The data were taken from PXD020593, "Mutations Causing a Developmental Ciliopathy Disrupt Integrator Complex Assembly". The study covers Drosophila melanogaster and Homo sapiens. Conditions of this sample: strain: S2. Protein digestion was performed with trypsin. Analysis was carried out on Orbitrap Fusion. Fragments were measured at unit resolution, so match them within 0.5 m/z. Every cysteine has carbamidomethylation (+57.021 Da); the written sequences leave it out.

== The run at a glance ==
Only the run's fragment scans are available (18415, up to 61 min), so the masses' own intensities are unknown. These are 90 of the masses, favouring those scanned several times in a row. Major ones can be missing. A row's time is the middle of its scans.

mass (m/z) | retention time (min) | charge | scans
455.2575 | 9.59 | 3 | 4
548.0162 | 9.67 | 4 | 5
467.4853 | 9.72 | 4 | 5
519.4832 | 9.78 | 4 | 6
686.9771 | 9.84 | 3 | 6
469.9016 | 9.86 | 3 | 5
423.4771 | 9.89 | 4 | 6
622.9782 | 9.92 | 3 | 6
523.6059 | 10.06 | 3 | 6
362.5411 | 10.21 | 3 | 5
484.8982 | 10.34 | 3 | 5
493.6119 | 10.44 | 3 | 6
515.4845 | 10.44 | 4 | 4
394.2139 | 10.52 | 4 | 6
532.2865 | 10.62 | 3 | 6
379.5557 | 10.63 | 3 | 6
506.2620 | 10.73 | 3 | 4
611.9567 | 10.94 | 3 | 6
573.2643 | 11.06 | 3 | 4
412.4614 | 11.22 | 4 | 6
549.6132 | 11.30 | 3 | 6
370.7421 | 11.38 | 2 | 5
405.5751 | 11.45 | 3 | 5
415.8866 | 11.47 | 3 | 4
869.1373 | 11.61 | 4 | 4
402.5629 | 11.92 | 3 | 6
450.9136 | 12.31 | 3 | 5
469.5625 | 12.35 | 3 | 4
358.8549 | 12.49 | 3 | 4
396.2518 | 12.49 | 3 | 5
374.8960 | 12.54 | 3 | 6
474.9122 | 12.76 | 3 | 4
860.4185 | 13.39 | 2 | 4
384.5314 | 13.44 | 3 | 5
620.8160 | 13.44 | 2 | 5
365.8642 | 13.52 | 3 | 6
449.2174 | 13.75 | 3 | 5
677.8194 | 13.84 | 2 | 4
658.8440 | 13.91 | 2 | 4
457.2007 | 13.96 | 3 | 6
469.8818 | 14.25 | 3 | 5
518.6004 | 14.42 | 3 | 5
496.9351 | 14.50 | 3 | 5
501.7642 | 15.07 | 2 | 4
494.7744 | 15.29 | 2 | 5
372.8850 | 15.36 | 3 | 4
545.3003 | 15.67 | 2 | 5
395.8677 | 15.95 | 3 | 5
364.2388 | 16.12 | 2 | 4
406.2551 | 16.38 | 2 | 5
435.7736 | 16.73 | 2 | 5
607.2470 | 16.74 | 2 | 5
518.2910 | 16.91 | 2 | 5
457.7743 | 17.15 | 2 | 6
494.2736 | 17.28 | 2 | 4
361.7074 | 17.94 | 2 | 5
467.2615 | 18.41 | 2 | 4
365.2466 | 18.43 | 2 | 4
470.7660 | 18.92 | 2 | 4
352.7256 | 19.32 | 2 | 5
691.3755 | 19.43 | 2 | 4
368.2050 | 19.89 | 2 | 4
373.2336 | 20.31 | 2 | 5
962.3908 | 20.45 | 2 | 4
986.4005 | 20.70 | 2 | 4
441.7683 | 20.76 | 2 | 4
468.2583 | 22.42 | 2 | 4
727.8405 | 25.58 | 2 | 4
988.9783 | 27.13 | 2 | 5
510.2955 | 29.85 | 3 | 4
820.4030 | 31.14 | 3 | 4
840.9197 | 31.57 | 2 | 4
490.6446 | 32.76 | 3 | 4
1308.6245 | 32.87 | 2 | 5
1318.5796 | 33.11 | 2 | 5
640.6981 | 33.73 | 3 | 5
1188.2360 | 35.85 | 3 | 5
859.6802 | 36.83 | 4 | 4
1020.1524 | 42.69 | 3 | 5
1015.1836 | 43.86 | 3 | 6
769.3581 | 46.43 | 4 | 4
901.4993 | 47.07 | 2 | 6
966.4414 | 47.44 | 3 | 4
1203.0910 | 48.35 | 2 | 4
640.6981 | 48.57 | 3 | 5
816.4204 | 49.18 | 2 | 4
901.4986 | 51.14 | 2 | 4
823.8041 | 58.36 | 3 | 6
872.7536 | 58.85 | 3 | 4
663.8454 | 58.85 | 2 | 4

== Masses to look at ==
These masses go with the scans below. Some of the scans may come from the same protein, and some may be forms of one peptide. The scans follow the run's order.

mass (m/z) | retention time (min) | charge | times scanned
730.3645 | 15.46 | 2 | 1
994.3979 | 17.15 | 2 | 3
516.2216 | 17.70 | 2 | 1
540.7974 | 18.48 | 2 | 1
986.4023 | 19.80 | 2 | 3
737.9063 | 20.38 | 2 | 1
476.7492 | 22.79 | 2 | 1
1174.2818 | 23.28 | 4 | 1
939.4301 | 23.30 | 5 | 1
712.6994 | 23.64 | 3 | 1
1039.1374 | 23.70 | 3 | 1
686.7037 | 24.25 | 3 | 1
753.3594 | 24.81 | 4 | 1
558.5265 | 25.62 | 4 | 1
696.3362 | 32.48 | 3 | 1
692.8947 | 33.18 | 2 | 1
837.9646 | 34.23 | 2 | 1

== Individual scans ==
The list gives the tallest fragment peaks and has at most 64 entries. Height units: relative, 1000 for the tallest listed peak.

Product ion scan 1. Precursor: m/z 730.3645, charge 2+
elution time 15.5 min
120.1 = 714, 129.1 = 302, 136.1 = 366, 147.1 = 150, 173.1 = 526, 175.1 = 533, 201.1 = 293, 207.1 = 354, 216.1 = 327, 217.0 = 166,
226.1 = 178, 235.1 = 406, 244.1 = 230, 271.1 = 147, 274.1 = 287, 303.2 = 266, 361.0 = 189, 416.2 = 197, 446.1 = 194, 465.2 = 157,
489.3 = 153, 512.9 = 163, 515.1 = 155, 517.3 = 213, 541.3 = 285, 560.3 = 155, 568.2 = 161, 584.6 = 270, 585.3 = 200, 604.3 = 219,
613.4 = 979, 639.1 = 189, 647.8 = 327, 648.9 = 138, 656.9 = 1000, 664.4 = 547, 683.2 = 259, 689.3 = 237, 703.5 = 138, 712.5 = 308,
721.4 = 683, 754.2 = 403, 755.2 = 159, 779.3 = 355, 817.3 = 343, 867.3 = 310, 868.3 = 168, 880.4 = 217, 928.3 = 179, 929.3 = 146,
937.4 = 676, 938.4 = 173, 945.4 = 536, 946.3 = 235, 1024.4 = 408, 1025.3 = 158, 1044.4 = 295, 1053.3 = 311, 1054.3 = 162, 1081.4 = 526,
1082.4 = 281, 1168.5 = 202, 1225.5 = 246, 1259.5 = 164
Candidates:
1. TVSQVQQEAWQR: near certain
Protein: SD06427p (CG9799, Q960D6)
Peak labels: 721.4 = prec-H2O++, 945.4 = y7, 175.1 = y1, 173.1 = a2, 817.3 = y6, 1044.4 = y8, 201.1 = b2, 303.2 = y2, 689.3 = y5, 946.3 = y7 M+1, 416.2 = b4, 1259.5 = y10, 515.1 = b5, 560.3 = y4, 489.3 = y3

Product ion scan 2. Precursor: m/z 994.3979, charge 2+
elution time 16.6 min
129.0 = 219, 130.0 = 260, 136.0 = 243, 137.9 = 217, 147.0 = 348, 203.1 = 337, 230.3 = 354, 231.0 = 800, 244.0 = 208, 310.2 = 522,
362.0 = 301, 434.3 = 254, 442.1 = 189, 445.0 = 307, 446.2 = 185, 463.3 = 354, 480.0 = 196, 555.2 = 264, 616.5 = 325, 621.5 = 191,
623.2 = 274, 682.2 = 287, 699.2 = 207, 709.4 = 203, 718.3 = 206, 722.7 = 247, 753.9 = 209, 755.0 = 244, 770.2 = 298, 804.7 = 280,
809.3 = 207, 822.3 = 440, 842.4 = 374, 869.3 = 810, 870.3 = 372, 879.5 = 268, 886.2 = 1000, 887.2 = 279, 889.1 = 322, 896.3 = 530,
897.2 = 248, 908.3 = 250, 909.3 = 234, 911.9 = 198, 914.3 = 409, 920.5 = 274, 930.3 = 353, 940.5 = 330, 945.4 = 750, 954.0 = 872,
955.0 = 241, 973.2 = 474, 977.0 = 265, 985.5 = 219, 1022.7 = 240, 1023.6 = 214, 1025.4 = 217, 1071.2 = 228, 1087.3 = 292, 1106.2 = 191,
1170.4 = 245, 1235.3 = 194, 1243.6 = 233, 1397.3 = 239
Candidates:
1. TEMTQYM[Oxidation]NSPSM[Oxidation]NMYK: very likely
2. TEMTQYM[Oxidation]NSPSMNM[Oxidation]YK: long shot
Protein: Regulatory protein zeste (apt-RB, D3DMD0)
Peak labels for the leading candidate: 886.2 = y7, 869.3 = y7-NH3, 231.0 = b2, 310.2 = y2, 973.2 = y8, 870.3 = y7-NH3 M+1, 463.3 = b4, 147.0 = y1, 203.1 = a2, 445.0 = b4-H2O, 362.0 = b3, 1087.3 = y9, 887.2 = y7 M+1, 879.5 = y14++, 555.2 = y4, 130.0 = y1-NH3, 136.0 = imm(Y), 1397.3 = y11, 985.5 = prec-H2O++, 129.0 = y1-H2O, 699.2 = y11++

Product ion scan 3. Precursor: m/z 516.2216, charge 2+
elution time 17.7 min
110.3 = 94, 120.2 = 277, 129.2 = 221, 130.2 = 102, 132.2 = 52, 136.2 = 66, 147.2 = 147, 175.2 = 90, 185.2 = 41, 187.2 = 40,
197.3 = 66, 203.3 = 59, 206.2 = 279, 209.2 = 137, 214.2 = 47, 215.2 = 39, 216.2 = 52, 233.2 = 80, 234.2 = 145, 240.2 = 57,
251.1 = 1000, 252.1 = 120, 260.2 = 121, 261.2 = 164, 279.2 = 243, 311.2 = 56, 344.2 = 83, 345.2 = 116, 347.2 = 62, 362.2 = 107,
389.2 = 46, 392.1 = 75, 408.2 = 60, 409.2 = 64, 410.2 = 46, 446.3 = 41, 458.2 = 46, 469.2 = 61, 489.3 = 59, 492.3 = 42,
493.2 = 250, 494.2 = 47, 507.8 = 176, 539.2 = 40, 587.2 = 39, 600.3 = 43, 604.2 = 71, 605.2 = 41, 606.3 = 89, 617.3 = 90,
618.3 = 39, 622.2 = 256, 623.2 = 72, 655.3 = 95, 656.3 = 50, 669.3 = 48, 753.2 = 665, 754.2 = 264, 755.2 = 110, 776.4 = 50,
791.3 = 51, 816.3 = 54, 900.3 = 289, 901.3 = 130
Candidates:
1. MFMEMQSK: near certain
Protein: Regulatory protein zeste (apt-RB, D3DMD0)
Peak labels: 251.1 = a2, 753.2 = y6, 900.3 = y7, 120.2 = imm(F), 754.2 = y6 M+1, 622.2 = y5, 493.2 = y4, 279.2 = b2, 129.2 = y1-H2O, 261.2 = b2-H2O, 147.2 = y1, 234.2 = y2, 901.3 = y7 M+1, 345.2 = y3-NH3, 362.2 = y3, 344.2 = y3-H2O, 392.1 = b3-H2O, 623.2 = y5 M+1, 604.2 = y5-H2O, 216.2 = y2-H2O, 494.2 = y4 M+1, 539.2 = b4

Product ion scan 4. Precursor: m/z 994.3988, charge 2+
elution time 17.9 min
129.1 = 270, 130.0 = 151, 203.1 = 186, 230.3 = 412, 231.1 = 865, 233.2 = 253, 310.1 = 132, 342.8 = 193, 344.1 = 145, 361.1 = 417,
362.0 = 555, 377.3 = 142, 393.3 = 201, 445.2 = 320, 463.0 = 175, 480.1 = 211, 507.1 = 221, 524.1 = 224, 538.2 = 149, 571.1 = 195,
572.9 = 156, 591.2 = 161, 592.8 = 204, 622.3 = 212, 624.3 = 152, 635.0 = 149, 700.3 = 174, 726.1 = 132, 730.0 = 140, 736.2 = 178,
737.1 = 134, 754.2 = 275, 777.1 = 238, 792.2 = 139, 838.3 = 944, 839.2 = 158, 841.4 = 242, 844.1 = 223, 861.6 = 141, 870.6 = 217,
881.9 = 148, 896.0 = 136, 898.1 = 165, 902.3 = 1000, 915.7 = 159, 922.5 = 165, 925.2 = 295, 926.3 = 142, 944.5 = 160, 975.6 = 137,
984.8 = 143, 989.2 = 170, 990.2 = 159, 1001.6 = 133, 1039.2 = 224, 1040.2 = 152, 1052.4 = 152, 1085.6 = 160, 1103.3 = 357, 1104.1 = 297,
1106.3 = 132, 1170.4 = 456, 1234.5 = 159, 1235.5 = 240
The same precursor as scan 2. A modification may sit on another residue here, which would move the fragments between the two sites. Recurring here: that scan's b2, b3, b4 and y2.
Candidates:
1. TEMTQYMNSPSM[Oxidation]NM[Oxidation]YK: near certain
Protein: Regulatory protein zeste (apt-RB, D3DMD0)
Peak labels: 902.3 = y7, 231.1 = b2, 362.0 = b3, 1103.3 = y9, 445.2 = b4-H2O, 1104.1 = y9 M+1, 754.2 = b6, 129.1 = y1-H2O, 571.1 = y4, 203.1 = a2, 736.2 = b6-H2O, 463.0 = b4, 700.3 = y5-H2O, 989.2 = y8, 591.2 = b5, 1234.5 = y10, 310.1 = y2, 726.1 = a6

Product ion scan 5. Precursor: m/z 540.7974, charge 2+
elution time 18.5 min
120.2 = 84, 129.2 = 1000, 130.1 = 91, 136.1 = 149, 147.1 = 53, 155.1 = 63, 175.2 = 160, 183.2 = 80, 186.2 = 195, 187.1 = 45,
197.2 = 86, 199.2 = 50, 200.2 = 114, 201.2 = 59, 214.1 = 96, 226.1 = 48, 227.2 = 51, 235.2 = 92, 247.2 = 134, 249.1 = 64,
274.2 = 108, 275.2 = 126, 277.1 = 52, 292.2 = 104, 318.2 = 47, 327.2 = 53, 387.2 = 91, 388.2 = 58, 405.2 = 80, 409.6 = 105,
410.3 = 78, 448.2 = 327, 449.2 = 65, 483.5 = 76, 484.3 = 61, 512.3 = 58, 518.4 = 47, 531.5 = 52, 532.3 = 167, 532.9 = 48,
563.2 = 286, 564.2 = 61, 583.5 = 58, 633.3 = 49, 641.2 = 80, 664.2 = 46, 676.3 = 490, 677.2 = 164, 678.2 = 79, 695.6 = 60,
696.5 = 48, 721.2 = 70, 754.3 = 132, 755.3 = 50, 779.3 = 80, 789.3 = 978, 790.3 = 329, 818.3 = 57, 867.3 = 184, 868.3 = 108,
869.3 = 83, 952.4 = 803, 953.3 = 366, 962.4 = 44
Candidates:
1. KYLLDLCR: near certain
Protein: Regulatory protein zeste (apt-RB, D3DMD0)
Peak labels: 789.3 = y6, 952.4 = y7, 676.3 = y5, 953.3 = y7 M+1, 790.3 = y6 M+1, 448.2 = y3, 563.2 = y4, 677.2 = y5 M+1, 175.2 = y1, 136.1 = imm(Y), 275.2 = b2-NH3, 274.2 = b2-H2O, 292.2 = b2, 387.2 = b3-H2O, 405.2 = b3, 449.2 = y3 M+1, 564.2 = y4 M+1, 633.3 = b5, 318.2 = y2-NH3, 518.4 = b4

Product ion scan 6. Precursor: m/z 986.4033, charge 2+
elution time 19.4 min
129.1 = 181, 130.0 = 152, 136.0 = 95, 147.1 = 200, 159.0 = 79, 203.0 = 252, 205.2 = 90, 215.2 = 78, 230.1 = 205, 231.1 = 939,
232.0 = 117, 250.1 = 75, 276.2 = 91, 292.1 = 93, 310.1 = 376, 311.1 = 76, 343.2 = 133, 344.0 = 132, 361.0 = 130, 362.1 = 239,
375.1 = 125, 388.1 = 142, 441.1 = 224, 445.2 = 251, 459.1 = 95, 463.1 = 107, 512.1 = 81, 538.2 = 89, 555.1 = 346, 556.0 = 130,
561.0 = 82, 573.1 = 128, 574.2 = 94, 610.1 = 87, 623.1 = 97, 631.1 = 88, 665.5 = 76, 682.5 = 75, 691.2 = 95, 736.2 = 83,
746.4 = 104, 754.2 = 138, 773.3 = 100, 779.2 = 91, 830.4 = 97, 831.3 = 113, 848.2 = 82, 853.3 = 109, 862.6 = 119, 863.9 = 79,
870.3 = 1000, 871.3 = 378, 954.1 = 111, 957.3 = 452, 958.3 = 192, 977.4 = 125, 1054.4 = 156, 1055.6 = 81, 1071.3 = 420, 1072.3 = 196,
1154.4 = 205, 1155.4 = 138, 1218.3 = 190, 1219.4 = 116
Compared with scan 2, the neutral mass is about 15.99 Da lighter. Shared peaks include scan 2's b2, b3, b4, y1, y2 and y4. Moved by the same mass, divided by the ion's charge: scan 2's y7 to 870.3, y8 to 957.3, y9 to 1071.3, y11++ to 691.2.
Candidates:
1. TEMTQYM[Oxidation]NSPSMNMYK: near certain
Protein: Regulatory protein zeste (apt-RB, D3DMD0)
Peak labels: 870.3 = y7, 231.1 = b2, 957.3 = y8, 1071.3 = y9, 871.3 = y7 M+1, 310.1 = y2, 555.1 = y4, 203.0 = a2, 445.2 = b4-H2O, 362.1 = b3, 441.1 = y3, 147.1 = y1, 1072.3 = y9 M+1, 958.3 = y8 M+1, 1218.3 = y10, 129.1 = y1-H2O, 754.2 = b6, 556.0 = y4 M+1, 573.1 = b5-H2O, 977.4 = prec-H2O++, 1219.4 = y10 M+1, 853.3 = y7-NH3, 463.1 = b4, 773.3 = y6, 136.0 = imm(Y), 691.2 = y11++, 292.1 = y2-H2O, 538.2 = y4-NH3, 736.2 = b6-H2O

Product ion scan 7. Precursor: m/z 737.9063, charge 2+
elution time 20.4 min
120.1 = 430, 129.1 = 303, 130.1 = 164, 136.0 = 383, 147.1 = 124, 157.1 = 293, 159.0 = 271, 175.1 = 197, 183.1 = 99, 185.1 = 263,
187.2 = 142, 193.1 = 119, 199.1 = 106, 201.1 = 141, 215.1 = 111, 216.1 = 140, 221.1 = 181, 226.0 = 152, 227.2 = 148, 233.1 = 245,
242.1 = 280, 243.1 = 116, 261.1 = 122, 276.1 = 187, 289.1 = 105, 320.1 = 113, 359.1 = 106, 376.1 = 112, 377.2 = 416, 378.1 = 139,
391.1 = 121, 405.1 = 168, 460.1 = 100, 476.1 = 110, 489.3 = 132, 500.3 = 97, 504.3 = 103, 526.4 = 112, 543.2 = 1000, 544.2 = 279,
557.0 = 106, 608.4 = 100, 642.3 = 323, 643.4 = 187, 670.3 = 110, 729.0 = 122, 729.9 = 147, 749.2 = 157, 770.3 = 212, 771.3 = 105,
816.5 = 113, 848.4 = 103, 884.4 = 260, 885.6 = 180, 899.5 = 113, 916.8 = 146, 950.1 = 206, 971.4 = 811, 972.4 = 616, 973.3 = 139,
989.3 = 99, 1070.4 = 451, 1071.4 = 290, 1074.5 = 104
Candidates:
1. ALGYVSNQVPAVTR: near certain
Protein: SD06427p (CG9799, Q960D6)
Peak labels: 543.2 = y5, 971.4 = y9, 972.4 = y9 M+1, 1070.4 = y10, 377.2 = a4, 136.0 = imm(Y), 642.3 = y6, 157.1 = a2 or y1-H2O, 1071.4 = y10 M+1, 242.1 = b3, 544.2 = y5 M+1, 185.1 = b2, 884.4 = y8, 770.3 = y7, 175.1 = y1, 276.1 = y2, 885.6 = y8 M+1, 405.1 = b4, 729.0 = prec-H2O++, 476.1 = a5, 771.3 = y7 M+1, 504.3 = b5

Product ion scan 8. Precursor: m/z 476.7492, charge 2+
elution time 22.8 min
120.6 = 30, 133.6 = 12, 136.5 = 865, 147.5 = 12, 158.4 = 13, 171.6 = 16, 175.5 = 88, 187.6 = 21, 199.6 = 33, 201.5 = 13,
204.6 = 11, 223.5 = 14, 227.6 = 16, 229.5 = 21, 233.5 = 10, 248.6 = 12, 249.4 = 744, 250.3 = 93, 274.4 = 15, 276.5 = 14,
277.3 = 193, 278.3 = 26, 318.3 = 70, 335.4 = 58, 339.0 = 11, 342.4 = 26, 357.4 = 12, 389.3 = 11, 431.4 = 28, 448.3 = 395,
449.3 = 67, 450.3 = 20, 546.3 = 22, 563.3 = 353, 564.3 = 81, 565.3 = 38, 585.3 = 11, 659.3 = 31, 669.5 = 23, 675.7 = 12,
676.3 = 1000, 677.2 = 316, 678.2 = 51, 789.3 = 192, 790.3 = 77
Compared with scan 5, this peptide measures about 128.10 Da lighter. Recurring here: scan 5's y1, y3, y4, y5 and y6. Shifted by that mass: scan 5's b3 to 277.3 (b2 here).
Candidates:
1. YLLDLCR: near certain
Protein: Regulatory protein zeste (apt-RB, D3DMD0)
Peak labels: 676.3 = y5, 249.4 = a2, 448.3 = y3, 563.3 = y4, 677.2 = y5 M+1, 277.3 = b2, 789.3 = y6, 175.5 = y1, 564.3 = y4 M+1, 790.3 = y6 M+1, 318.3 = y2-NH3, 449.3 = y3 M+1, 335.4 = y2, 659.3 = y5-NH3, 431.4 = y3-NH3, 546.3 = y4-NH3

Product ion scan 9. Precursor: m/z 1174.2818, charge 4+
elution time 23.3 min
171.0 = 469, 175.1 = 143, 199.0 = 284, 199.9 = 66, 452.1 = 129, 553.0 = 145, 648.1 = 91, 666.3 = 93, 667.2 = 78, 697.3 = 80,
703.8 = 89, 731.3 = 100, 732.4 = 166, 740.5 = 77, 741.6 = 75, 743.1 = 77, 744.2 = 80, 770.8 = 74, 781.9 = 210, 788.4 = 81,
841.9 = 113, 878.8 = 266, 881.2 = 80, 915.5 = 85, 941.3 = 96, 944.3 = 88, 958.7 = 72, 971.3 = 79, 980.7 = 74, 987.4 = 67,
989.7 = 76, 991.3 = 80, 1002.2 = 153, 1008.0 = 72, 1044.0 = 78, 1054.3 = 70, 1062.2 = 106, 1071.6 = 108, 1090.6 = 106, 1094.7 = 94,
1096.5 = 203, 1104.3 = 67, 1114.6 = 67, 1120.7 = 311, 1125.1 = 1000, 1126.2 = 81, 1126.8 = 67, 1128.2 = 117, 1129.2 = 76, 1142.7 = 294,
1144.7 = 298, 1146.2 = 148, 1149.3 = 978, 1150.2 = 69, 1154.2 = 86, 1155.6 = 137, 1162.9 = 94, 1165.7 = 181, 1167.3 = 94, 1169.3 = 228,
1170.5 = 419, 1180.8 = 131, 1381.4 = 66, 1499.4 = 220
Candidates:
1. TPPQELCDVDIKEEENNETFNETFN[Deamidated]HHHLNQSDILGSGER: long shot
2. TPPQELCDVDIKEEENNETFNETFNHHHLNQSDILGSGER via the M+1 peak: long shot
3. TPPQELCDVDIKEEEN[Deamidated]NETFNETFNHHHLNQSDILGSGER: long shot
4. TPPQELCDVDIKEEENNETFN[Deamidated]ETFNHHHLNQSDILGSGER: long shot
Protein: Regulatory protein zeste (apt-RB, D3DMD0), if the peptide is right
Peak labels for the leading candidate: 171.0 = a2, 1144.7 = y20-H2O++, 199.0 = b2, 1499.4 = y38+++, 781.9 = y14++, 1096.5 = y19++, 553.0 = b5, 175.1 = y1, 1155.6 = b10, 1180.8 = y30+++, 1090.6 = b27+++, 731.3 = y7, 941.3 = b8, 666.3 = b6, 915.5 = y9-H2O, 971.3 = y25+++, 1381.4 = y35+++

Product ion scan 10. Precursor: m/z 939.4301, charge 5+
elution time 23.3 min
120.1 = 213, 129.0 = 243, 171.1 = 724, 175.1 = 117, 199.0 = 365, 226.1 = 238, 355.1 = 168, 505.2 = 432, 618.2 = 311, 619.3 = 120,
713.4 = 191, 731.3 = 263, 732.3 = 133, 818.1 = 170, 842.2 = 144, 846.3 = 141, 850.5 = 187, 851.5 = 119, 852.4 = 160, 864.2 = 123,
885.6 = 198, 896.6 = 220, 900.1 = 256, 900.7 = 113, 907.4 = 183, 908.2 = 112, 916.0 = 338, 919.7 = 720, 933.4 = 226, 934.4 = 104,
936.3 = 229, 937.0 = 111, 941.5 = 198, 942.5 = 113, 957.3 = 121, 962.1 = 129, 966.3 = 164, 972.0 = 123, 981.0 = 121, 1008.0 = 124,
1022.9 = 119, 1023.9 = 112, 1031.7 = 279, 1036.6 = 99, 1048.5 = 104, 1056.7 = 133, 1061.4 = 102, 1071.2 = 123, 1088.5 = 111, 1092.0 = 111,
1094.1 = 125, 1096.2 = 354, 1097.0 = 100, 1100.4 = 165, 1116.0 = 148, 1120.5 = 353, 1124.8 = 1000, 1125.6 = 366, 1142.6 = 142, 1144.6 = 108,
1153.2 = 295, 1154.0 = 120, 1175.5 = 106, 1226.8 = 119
Candidates:
1. TPPQELCDVDIKEEENNETFNETFNHHHLNQSDILGSGER: near certain
Protein: Regulatory protein zeste (apt-RB, D3DMD0)
Peak labels: 171.1 = a2, 505.2 = y5, 199.0 = b2, 1096.2 = y19++, 618.2 = y6, 1153.2 = y20++, 731.3 = y7, 933.4 = y9, 120.1 = imm(F), 941.5 = b8, 713.4 = y7-H2O or y13++, 850.5 = y15++, 907.4 = y16++, 846.3 = y8, 732.3 = y7 M+1, 981.0 = y17++, 619.3 = y6 M+1, 1226.8 = y21++, 175.1 = y1, 942.5 = b8 M+1, 1175.5 = y11, 934.4 = y9 M+1, 1061.4 = y10

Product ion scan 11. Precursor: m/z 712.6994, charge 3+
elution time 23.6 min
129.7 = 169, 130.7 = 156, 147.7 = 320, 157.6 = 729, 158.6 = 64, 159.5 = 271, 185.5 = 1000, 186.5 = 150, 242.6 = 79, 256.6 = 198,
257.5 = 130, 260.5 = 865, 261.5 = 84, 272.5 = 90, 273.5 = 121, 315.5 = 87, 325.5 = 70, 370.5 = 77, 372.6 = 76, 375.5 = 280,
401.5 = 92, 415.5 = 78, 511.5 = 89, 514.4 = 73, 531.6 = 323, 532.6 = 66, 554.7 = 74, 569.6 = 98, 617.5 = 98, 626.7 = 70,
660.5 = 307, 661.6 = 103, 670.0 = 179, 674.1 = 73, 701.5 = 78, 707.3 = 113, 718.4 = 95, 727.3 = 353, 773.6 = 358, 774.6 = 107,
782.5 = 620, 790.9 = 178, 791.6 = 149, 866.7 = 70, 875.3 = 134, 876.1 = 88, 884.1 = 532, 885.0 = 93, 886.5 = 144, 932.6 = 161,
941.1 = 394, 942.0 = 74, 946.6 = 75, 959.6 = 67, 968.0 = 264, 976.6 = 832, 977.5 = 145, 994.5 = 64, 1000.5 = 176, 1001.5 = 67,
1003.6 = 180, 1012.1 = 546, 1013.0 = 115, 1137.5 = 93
Candidates:
1. IAANWQNSNHNLLEGVDIK: near certain
Protein: Regulatory protein zeste (apt-RB, D3DMD0)
Peak labels: 185.5 = b2, 260.5 = y2, 976.6 = y17++, 1012.1 = y18++, 884.1 = y15++, 941.1 = y16++, 773.6 = y7, 727.3 = y13++, 531.6 = y5, 660.5 = y6, 375.5 = y3, 159.5 = imm(W), 256.6 = b3, 670.0 = y12++, 875.3 = y15-H2O++, 774.6 = y7 M+1, 661.6 = y6 M+1, 370.5 = b4, 514.4 = y5-NH3, 532.6 = y5 M+1

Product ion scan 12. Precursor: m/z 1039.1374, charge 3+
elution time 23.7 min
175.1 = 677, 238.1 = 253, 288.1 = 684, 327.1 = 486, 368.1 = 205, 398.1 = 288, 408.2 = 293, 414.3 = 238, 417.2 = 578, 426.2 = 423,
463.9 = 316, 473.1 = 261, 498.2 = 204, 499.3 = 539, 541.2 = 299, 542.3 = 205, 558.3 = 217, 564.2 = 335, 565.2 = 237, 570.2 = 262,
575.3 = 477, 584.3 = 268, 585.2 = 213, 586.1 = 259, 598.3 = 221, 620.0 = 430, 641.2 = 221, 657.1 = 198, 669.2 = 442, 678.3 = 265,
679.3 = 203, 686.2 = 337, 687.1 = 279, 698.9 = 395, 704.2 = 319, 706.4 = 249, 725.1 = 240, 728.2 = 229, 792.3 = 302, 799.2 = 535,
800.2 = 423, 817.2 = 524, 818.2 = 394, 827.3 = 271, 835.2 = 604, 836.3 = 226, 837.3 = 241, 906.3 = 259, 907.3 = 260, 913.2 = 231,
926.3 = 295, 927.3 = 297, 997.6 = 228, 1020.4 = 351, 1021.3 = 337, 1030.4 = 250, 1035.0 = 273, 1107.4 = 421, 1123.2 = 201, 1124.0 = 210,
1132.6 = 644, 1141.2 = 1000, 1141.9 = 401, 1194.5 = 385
Candidates:
1. SGSSNGLTMPGTAVSTNANSSSSNNNNFELR: very likely
Protein: Regulatory protein zeste (apt-RB, D3DMD0)
Peak labels: 1141.2 = y22++, 288.1 = y2, 175.1 = y1, 835.2 = b9, 417.2 = y3, 817.2 = b18++ or b9-H2O, 1107.4 = y9, 1194.5 = y10, 1020.4 = y8, 686.2 = b8-H2O, 564.2 = y4, 704.2 = b8, 792.3 = y6, 678.3 = y5, 473.1 = b6-NH3, 586.1 = b7-NH3, 906.3 = y7, 725.1 = b16++, 836.3 = b9 M+1, 641.2 = y11++

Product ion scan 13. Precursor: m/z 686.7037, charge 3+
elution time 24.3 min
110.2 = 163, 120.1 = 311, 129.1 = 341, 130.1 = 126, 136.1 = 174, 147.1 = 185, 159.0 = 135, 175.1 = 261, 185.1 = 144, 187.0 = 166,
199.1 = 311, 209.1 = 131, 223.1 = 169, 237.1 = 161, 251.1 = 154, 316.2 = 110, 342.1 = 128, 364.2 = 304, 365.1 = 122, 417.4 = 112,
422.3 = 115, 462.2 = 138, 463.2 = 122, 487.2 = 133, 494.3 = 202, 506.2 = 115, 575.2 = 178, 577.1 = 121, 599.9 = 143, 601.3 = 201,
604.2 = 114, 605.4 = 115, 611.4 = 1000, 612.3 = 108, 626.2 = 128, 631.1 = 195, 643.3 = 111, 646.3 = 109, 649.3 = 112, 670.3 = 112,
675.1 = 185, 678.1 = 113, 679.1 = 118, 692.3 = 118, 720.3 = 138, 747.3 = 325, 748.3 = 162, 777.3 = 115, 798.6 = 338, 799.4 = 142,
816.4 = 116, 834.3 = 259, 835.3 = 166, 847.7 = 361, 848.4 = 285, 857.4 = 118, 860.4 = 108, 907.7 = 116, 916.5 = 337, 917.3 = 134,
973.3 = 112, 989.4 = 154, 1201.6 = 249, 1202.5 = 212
Candidates:
1. LLHVSGLHPDEITALATDR: near certain
Protein: SD06427p (CG9799, Q960D6)
Peak labels: 611.4 = y17+++, 847.7 = y16++, 798.6 = y15++, 916.5 = y17++, 747.3 = y7, 199.1 = a2, 364.2 = b3, 175.1 = y1, 834.3 = b16++, 1201.6 = y11, 1202.5 = y11 M+1, 601.3 = y11++, 575.2 = y5, 110.2 = imm(H), 748.3 = y7 M+1, 989.4 = y9, 599.9 = b11++, 720.3 = b7, 462.2 = y4, 209.1 = b2-H2O, 857.4 = b8, 670.3 = y12++, 649.3 = y18+++, 973.3 = y18++, 646.3 = y6, 860.4 = y8

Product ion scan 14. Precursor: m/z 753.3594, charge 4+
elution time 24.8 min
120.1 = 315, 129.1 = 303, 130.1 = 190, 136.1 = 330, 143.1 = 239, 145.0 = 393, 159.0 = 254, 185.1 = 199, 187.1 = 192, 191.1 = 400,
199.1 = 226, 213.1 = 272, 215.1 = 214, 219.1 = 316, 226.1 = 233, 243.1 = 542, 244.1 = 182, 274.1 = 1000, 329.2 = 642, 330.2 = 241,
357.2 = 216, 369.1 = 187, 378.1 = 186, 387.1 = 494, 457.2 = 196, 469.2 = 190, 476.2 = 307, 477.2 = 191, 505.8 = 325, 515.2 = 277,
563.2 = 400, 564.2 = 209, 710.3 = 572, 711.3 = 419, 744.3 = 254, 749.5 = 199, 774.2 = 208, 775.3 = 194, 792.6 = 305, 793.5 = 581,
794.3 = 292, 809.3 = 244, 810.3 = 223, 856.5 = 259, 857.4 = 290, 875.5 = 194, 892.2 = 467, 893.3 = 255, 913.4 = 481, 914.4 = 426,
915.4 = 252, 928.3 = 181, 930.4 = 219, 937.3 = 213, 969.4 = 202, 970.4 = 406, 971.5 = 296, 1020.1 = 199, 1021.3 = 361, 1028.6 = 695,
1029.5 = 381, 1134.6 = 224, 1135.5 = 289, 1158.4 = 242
Candidates:
1. SGELINQNVDLDKPGFAQFYCVHCAK: near certain
Protein: Zinc finger protein 593 homolog (CG3224, Q9W3Y0)
Peak labels: 274.1 = b3, 1028.6 = y17++, 387.1 = b4, 913.4 = y23+++, 145.0 = b2, 136.1 = imm(Y), 120.1 = imm(F), 792.6 = y13++, 129.1 = y1-H2O, 857.4 = y14++, 1135.5 = y19++, 515.2 = y4, 856.5 = b8, 937.3 = y7, 774.2 = y6, 875.5 = y22+++, 369.1 = b4-H2O, 378.1 = y3

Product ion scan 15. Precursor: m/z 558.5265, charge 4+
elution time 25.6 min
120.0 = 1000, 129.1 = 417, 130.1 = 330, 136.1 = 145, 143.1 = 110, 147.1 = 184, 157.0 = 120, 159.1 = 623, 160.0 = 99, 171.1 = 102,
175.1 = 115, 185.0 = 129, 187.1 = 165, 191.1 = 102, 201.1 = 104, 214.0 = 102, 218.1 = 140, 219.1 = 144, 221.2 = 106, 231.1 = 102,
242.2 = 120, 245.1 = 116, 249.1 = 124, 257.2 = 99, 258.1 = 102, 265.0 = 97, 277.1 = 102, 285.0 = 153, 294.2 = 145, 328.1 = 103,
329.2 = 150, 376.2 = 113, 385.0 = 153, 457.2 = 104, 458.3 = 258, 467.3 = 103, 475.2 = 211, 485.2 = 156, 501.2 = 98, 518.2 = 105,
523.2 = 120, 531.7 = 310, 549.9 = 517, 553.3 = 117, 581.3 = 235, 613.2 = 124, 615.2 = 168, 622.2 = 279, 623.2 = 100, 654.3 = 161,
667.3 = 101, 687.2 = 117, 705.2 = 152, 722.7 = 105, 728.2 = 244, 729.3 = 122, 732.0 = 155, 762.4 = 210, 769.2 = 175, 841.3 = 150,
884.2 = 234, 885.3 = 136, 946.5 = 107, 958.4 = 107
Candidates:
1. KKPSPFTFEVWDFM[Oxidation]QEAK: near certain
Protein: Regulatory protein zeste (apt-RB, D3DMD0)
Peak labels: 120.0 = imm(F), 159.1 = imm(W), 129.1 = b2++ or y1-H2O, 531.7 = b9++, 622.2 = y5, 581.3 = b10++, 884.2 = y7, 475.2 = y4, 147.1 = y1, 769.2 = y6, 732.0 = b12++, 218.1 = y2, 885.3 = y7 M+1, 221.2 = b4++, 467.3 = b8++, 667.3 = b6-H2O, 623.2 = y5 M+1

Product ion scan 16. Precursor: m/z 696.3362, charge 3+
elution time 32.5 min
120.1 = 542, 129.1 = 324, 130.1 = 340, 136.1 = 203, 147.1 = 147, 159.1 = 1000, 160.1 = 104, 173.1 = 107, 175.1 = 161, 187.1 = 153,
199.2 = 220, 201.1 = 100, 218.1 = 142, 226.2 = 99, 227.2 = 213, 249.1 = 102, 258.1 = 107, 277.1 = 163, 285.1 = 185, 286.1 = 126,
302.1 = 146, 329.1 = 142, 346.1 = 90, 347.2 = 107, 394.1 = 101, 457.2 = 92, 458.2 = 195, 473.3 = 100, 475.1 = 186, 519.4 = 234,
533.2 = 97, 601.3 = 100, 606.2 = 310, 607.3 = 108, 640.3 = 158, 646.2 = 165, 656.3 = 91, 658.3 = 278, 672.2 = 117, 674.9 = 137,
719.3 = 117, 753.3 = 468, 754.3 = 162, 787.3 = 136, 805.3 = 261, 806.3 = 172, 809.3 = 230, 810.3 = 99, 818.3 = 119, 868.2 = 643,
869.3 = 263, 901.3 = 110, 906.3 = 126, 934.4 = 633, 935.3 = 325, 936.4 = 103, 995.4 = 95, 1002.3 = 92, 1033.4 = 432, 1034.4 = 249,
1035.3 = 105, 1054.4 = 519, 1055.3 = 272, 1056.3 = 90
Against scan 15, this peptide measures about 144.09 Da lighter. The peaks in common include scan 15's y1, y2 and y4.
Candidates:
1. KPSPFTFEVWDFMQEAK: near certain
Protein: Regulatory protein zeste (apt-RB, D3DMD0)
Peak labels: 159.1 = imm(W), 868.2 = y7, 934.4 = b8, 120.1 = imm(F), 1054.4 = y8, 753.3 = y6, 1033.4 = b9, 606.2 = y5, 658.3 = b6, 1055.3 = y8 M+1, 869.3 = y7 M+1, 805.3 = b7, 1034.4 = b9 M+1, 475.1 = y4, 285.1 = a3, 806.3 = b7 M+1, 754.3 = y6 M+1, 640.3 = b6-H2O, 147.1 = y1, 218.1 = y2, 329.1 = y3-H2O, 787.3 = b7-H2O, 607.3 = y5 M+1, 347.2 = y3, 601.3 = b10-H2O++, 226.2 = b2, 457.2 = y4-H2O

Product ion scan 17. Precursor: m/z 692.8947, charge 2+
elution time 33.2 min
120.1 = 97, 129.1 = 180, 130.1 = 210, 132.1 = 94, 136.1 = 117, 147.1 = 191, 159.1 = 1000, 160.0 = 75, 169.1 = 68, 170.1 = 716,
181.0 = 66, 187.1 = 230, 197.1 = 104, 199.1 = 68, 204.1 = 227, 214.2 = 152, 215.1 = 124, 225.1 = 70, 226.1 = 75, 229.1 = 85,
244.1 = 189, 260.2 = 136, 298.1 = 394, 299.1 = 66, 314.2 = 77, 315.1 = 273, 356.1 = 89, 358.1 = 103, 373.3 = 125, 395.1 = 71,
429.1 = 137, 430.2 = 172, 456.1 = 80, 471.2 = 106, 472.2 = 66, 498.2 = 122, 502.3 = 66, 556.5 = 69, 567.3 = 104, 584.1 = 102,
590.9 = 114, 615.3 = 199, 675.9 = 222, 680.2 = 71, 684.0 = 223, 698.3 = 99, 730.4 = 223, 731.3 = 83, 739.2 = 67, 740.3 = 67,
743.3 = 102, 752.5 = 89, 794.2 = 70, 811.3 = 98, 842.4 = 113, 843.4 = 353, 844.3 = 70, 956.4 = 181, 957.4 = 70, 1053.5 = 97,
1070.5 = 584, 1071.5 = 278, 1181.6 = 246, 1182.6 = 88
Candidates:
1. WQNLLDLELIK: near certain
Protein: SD06427p (CG9799, Q960D6)
Peak labels: 1070.5 = y9, 298.1 = b2-NH3, 843.4 = y7, 1071.5 = y9 M+1, 315.1 = b2, 1181.6 = y10-NH3, 730.4 = y6, 684.0 = prec-H2O++, 130.1 = y1-NH3, 615.3 = y5, 147.1 = y1, 956.4 = y8, 129.1 = y1-H2O, 429.1 = b3, 260.2 = y2, 373.3 = y3, 1053.5 = y9-NH3, 356.1 = y3-NH3, 1182.6 = y10-NH3 M+1, 731.3 = y6 M+1, 957.4 = y8 M+1, 844.3 = y7 M+1, 502.3 = y4

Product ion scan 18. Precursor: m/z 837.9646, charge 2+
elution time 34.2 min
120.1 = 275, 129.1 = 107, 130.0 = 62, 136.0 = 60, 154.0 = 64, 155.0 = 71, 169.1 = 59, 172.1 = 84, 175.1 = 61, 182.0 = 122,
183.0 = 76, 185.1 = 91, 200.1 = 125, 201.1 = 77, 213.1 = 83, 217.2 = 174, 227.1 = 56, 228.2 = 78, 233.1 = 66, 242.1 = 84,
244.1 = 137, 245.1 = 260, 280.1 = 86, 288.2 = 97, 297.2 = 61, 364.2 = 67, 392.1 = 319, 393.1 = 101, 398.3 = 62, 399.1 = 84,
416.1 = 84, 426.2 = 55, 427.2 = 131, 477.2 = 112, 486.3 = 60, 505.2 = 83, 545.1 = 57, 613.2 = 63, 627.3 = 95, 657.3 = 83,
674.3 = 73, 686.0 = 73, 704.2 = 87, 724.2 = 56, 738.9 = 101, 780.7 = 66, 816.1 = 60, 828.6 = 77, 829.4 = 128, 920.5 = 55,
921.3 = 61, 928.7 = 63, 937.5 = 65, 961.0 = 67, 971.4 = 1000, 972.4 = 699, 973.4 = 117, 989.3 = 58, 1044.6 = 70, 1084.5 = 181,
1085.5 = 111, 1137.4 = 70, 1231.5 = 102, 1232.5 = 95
Candidates:
1. QAPFFLPTVSGLELR: near certain
Protein: SD06427p (CG9799, Q960D6)
Peak labels: 971.4 = y9, 972.4 = y9 M+1, 120.1 = imm(F), 1084.5 = y10, 427.2 = b4-NH3, 200.1 = b2, 182.0 = b2-H2O, 477.2 = y9-H2O++, 1085.5 = y10 M+1, 1231.5 = y11, 288.2 = y2, 1232.5 = y11 M+1, 704.2 = b6, 280.1 = b3-NH3, 399.1 = y3-H2O, 172.1 = a2, 416.1 = a4, 657.3 = y6-NH3, 674.3 = y6, 175.1 = y1, 297.2 = b3, 486.3 = y9++, 426.2 = b4-H2O

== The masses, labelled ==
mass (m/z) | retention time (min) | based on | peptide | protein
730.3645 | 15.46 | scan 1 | TVSQVQQEAWQR | SD06427p (Q960D6)
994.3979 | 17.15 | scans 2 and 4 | TEMTQYMNSPSM[Oxidation]NM[Oxidation]YK | apt-RB
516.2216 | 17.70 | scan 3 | MFMEMQSK | apt-RB
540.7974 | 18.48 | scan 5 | KYLLDLCR | apt-RB
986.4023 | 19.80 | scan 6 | TEMTQYM[Oxidation]NSPSMNMYK | apt-RB
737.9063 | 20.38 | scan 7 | ALGYVSNQVPAVTR | SD06427p (Q960D6)
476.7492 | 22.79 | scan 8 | YLLDLCR | apt-RB
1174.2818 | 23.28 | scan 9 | TPPQELCDVDIKEEENNETFNETFN[Deamidated]HHHLNQSDILGSGER (only a guess) | apt-RB, if the peptide is right
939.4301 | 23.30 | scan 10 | TPPQELCDVDIKEEENNETFNETFNHHHLNQSDILGSGER | apt-RB
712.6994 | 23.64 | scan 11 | IAANWQNSNHNLLEGVDIK | apt-RB
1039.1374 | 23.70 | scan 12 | SGSSNGLTMPGTAVSTNANSSSSNNNNFELR | apt-RB
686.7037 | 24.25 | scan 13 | LLHVSGLHPDEITALATDR | SD06427p (Q960D6)
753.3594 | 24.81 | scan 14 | SGELINQNVDLDKPGFAQFYCVHCAK | CG3224
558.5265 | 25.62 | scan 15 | KKPSPFTFEVWDFM[Oxidation]QEAK | apt-RB
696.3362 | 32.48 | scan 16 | KPSPFTFEVWDFMQEAK | apt-RB
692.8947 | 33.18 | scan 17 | WQNLLDLELIK | SD06427p (Q960D6)
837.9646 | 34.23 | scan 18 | QAPFFLPTVSGLELR | SD06427p (Q960D6)

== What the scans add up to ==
- Scans 1, 7, 13, 17 and 18: 5 peptides of SD06427p (CG9799, Q960D6). These scans cover residues 31-44, 72-90, 733-743, 757-771 and 891-902 of its 922 residues.
- Scans 2, 3, 4, 5, 6, 8, 10, 11, 12, 15 and 16: 9 peptides of Regulatory protein zeste (apt-RB, D3DMD0). These scans cover residues 57-91, 105-112, 188-205, 249-288 and 440-478 of its 523 residues. Scan 9 may belong here too.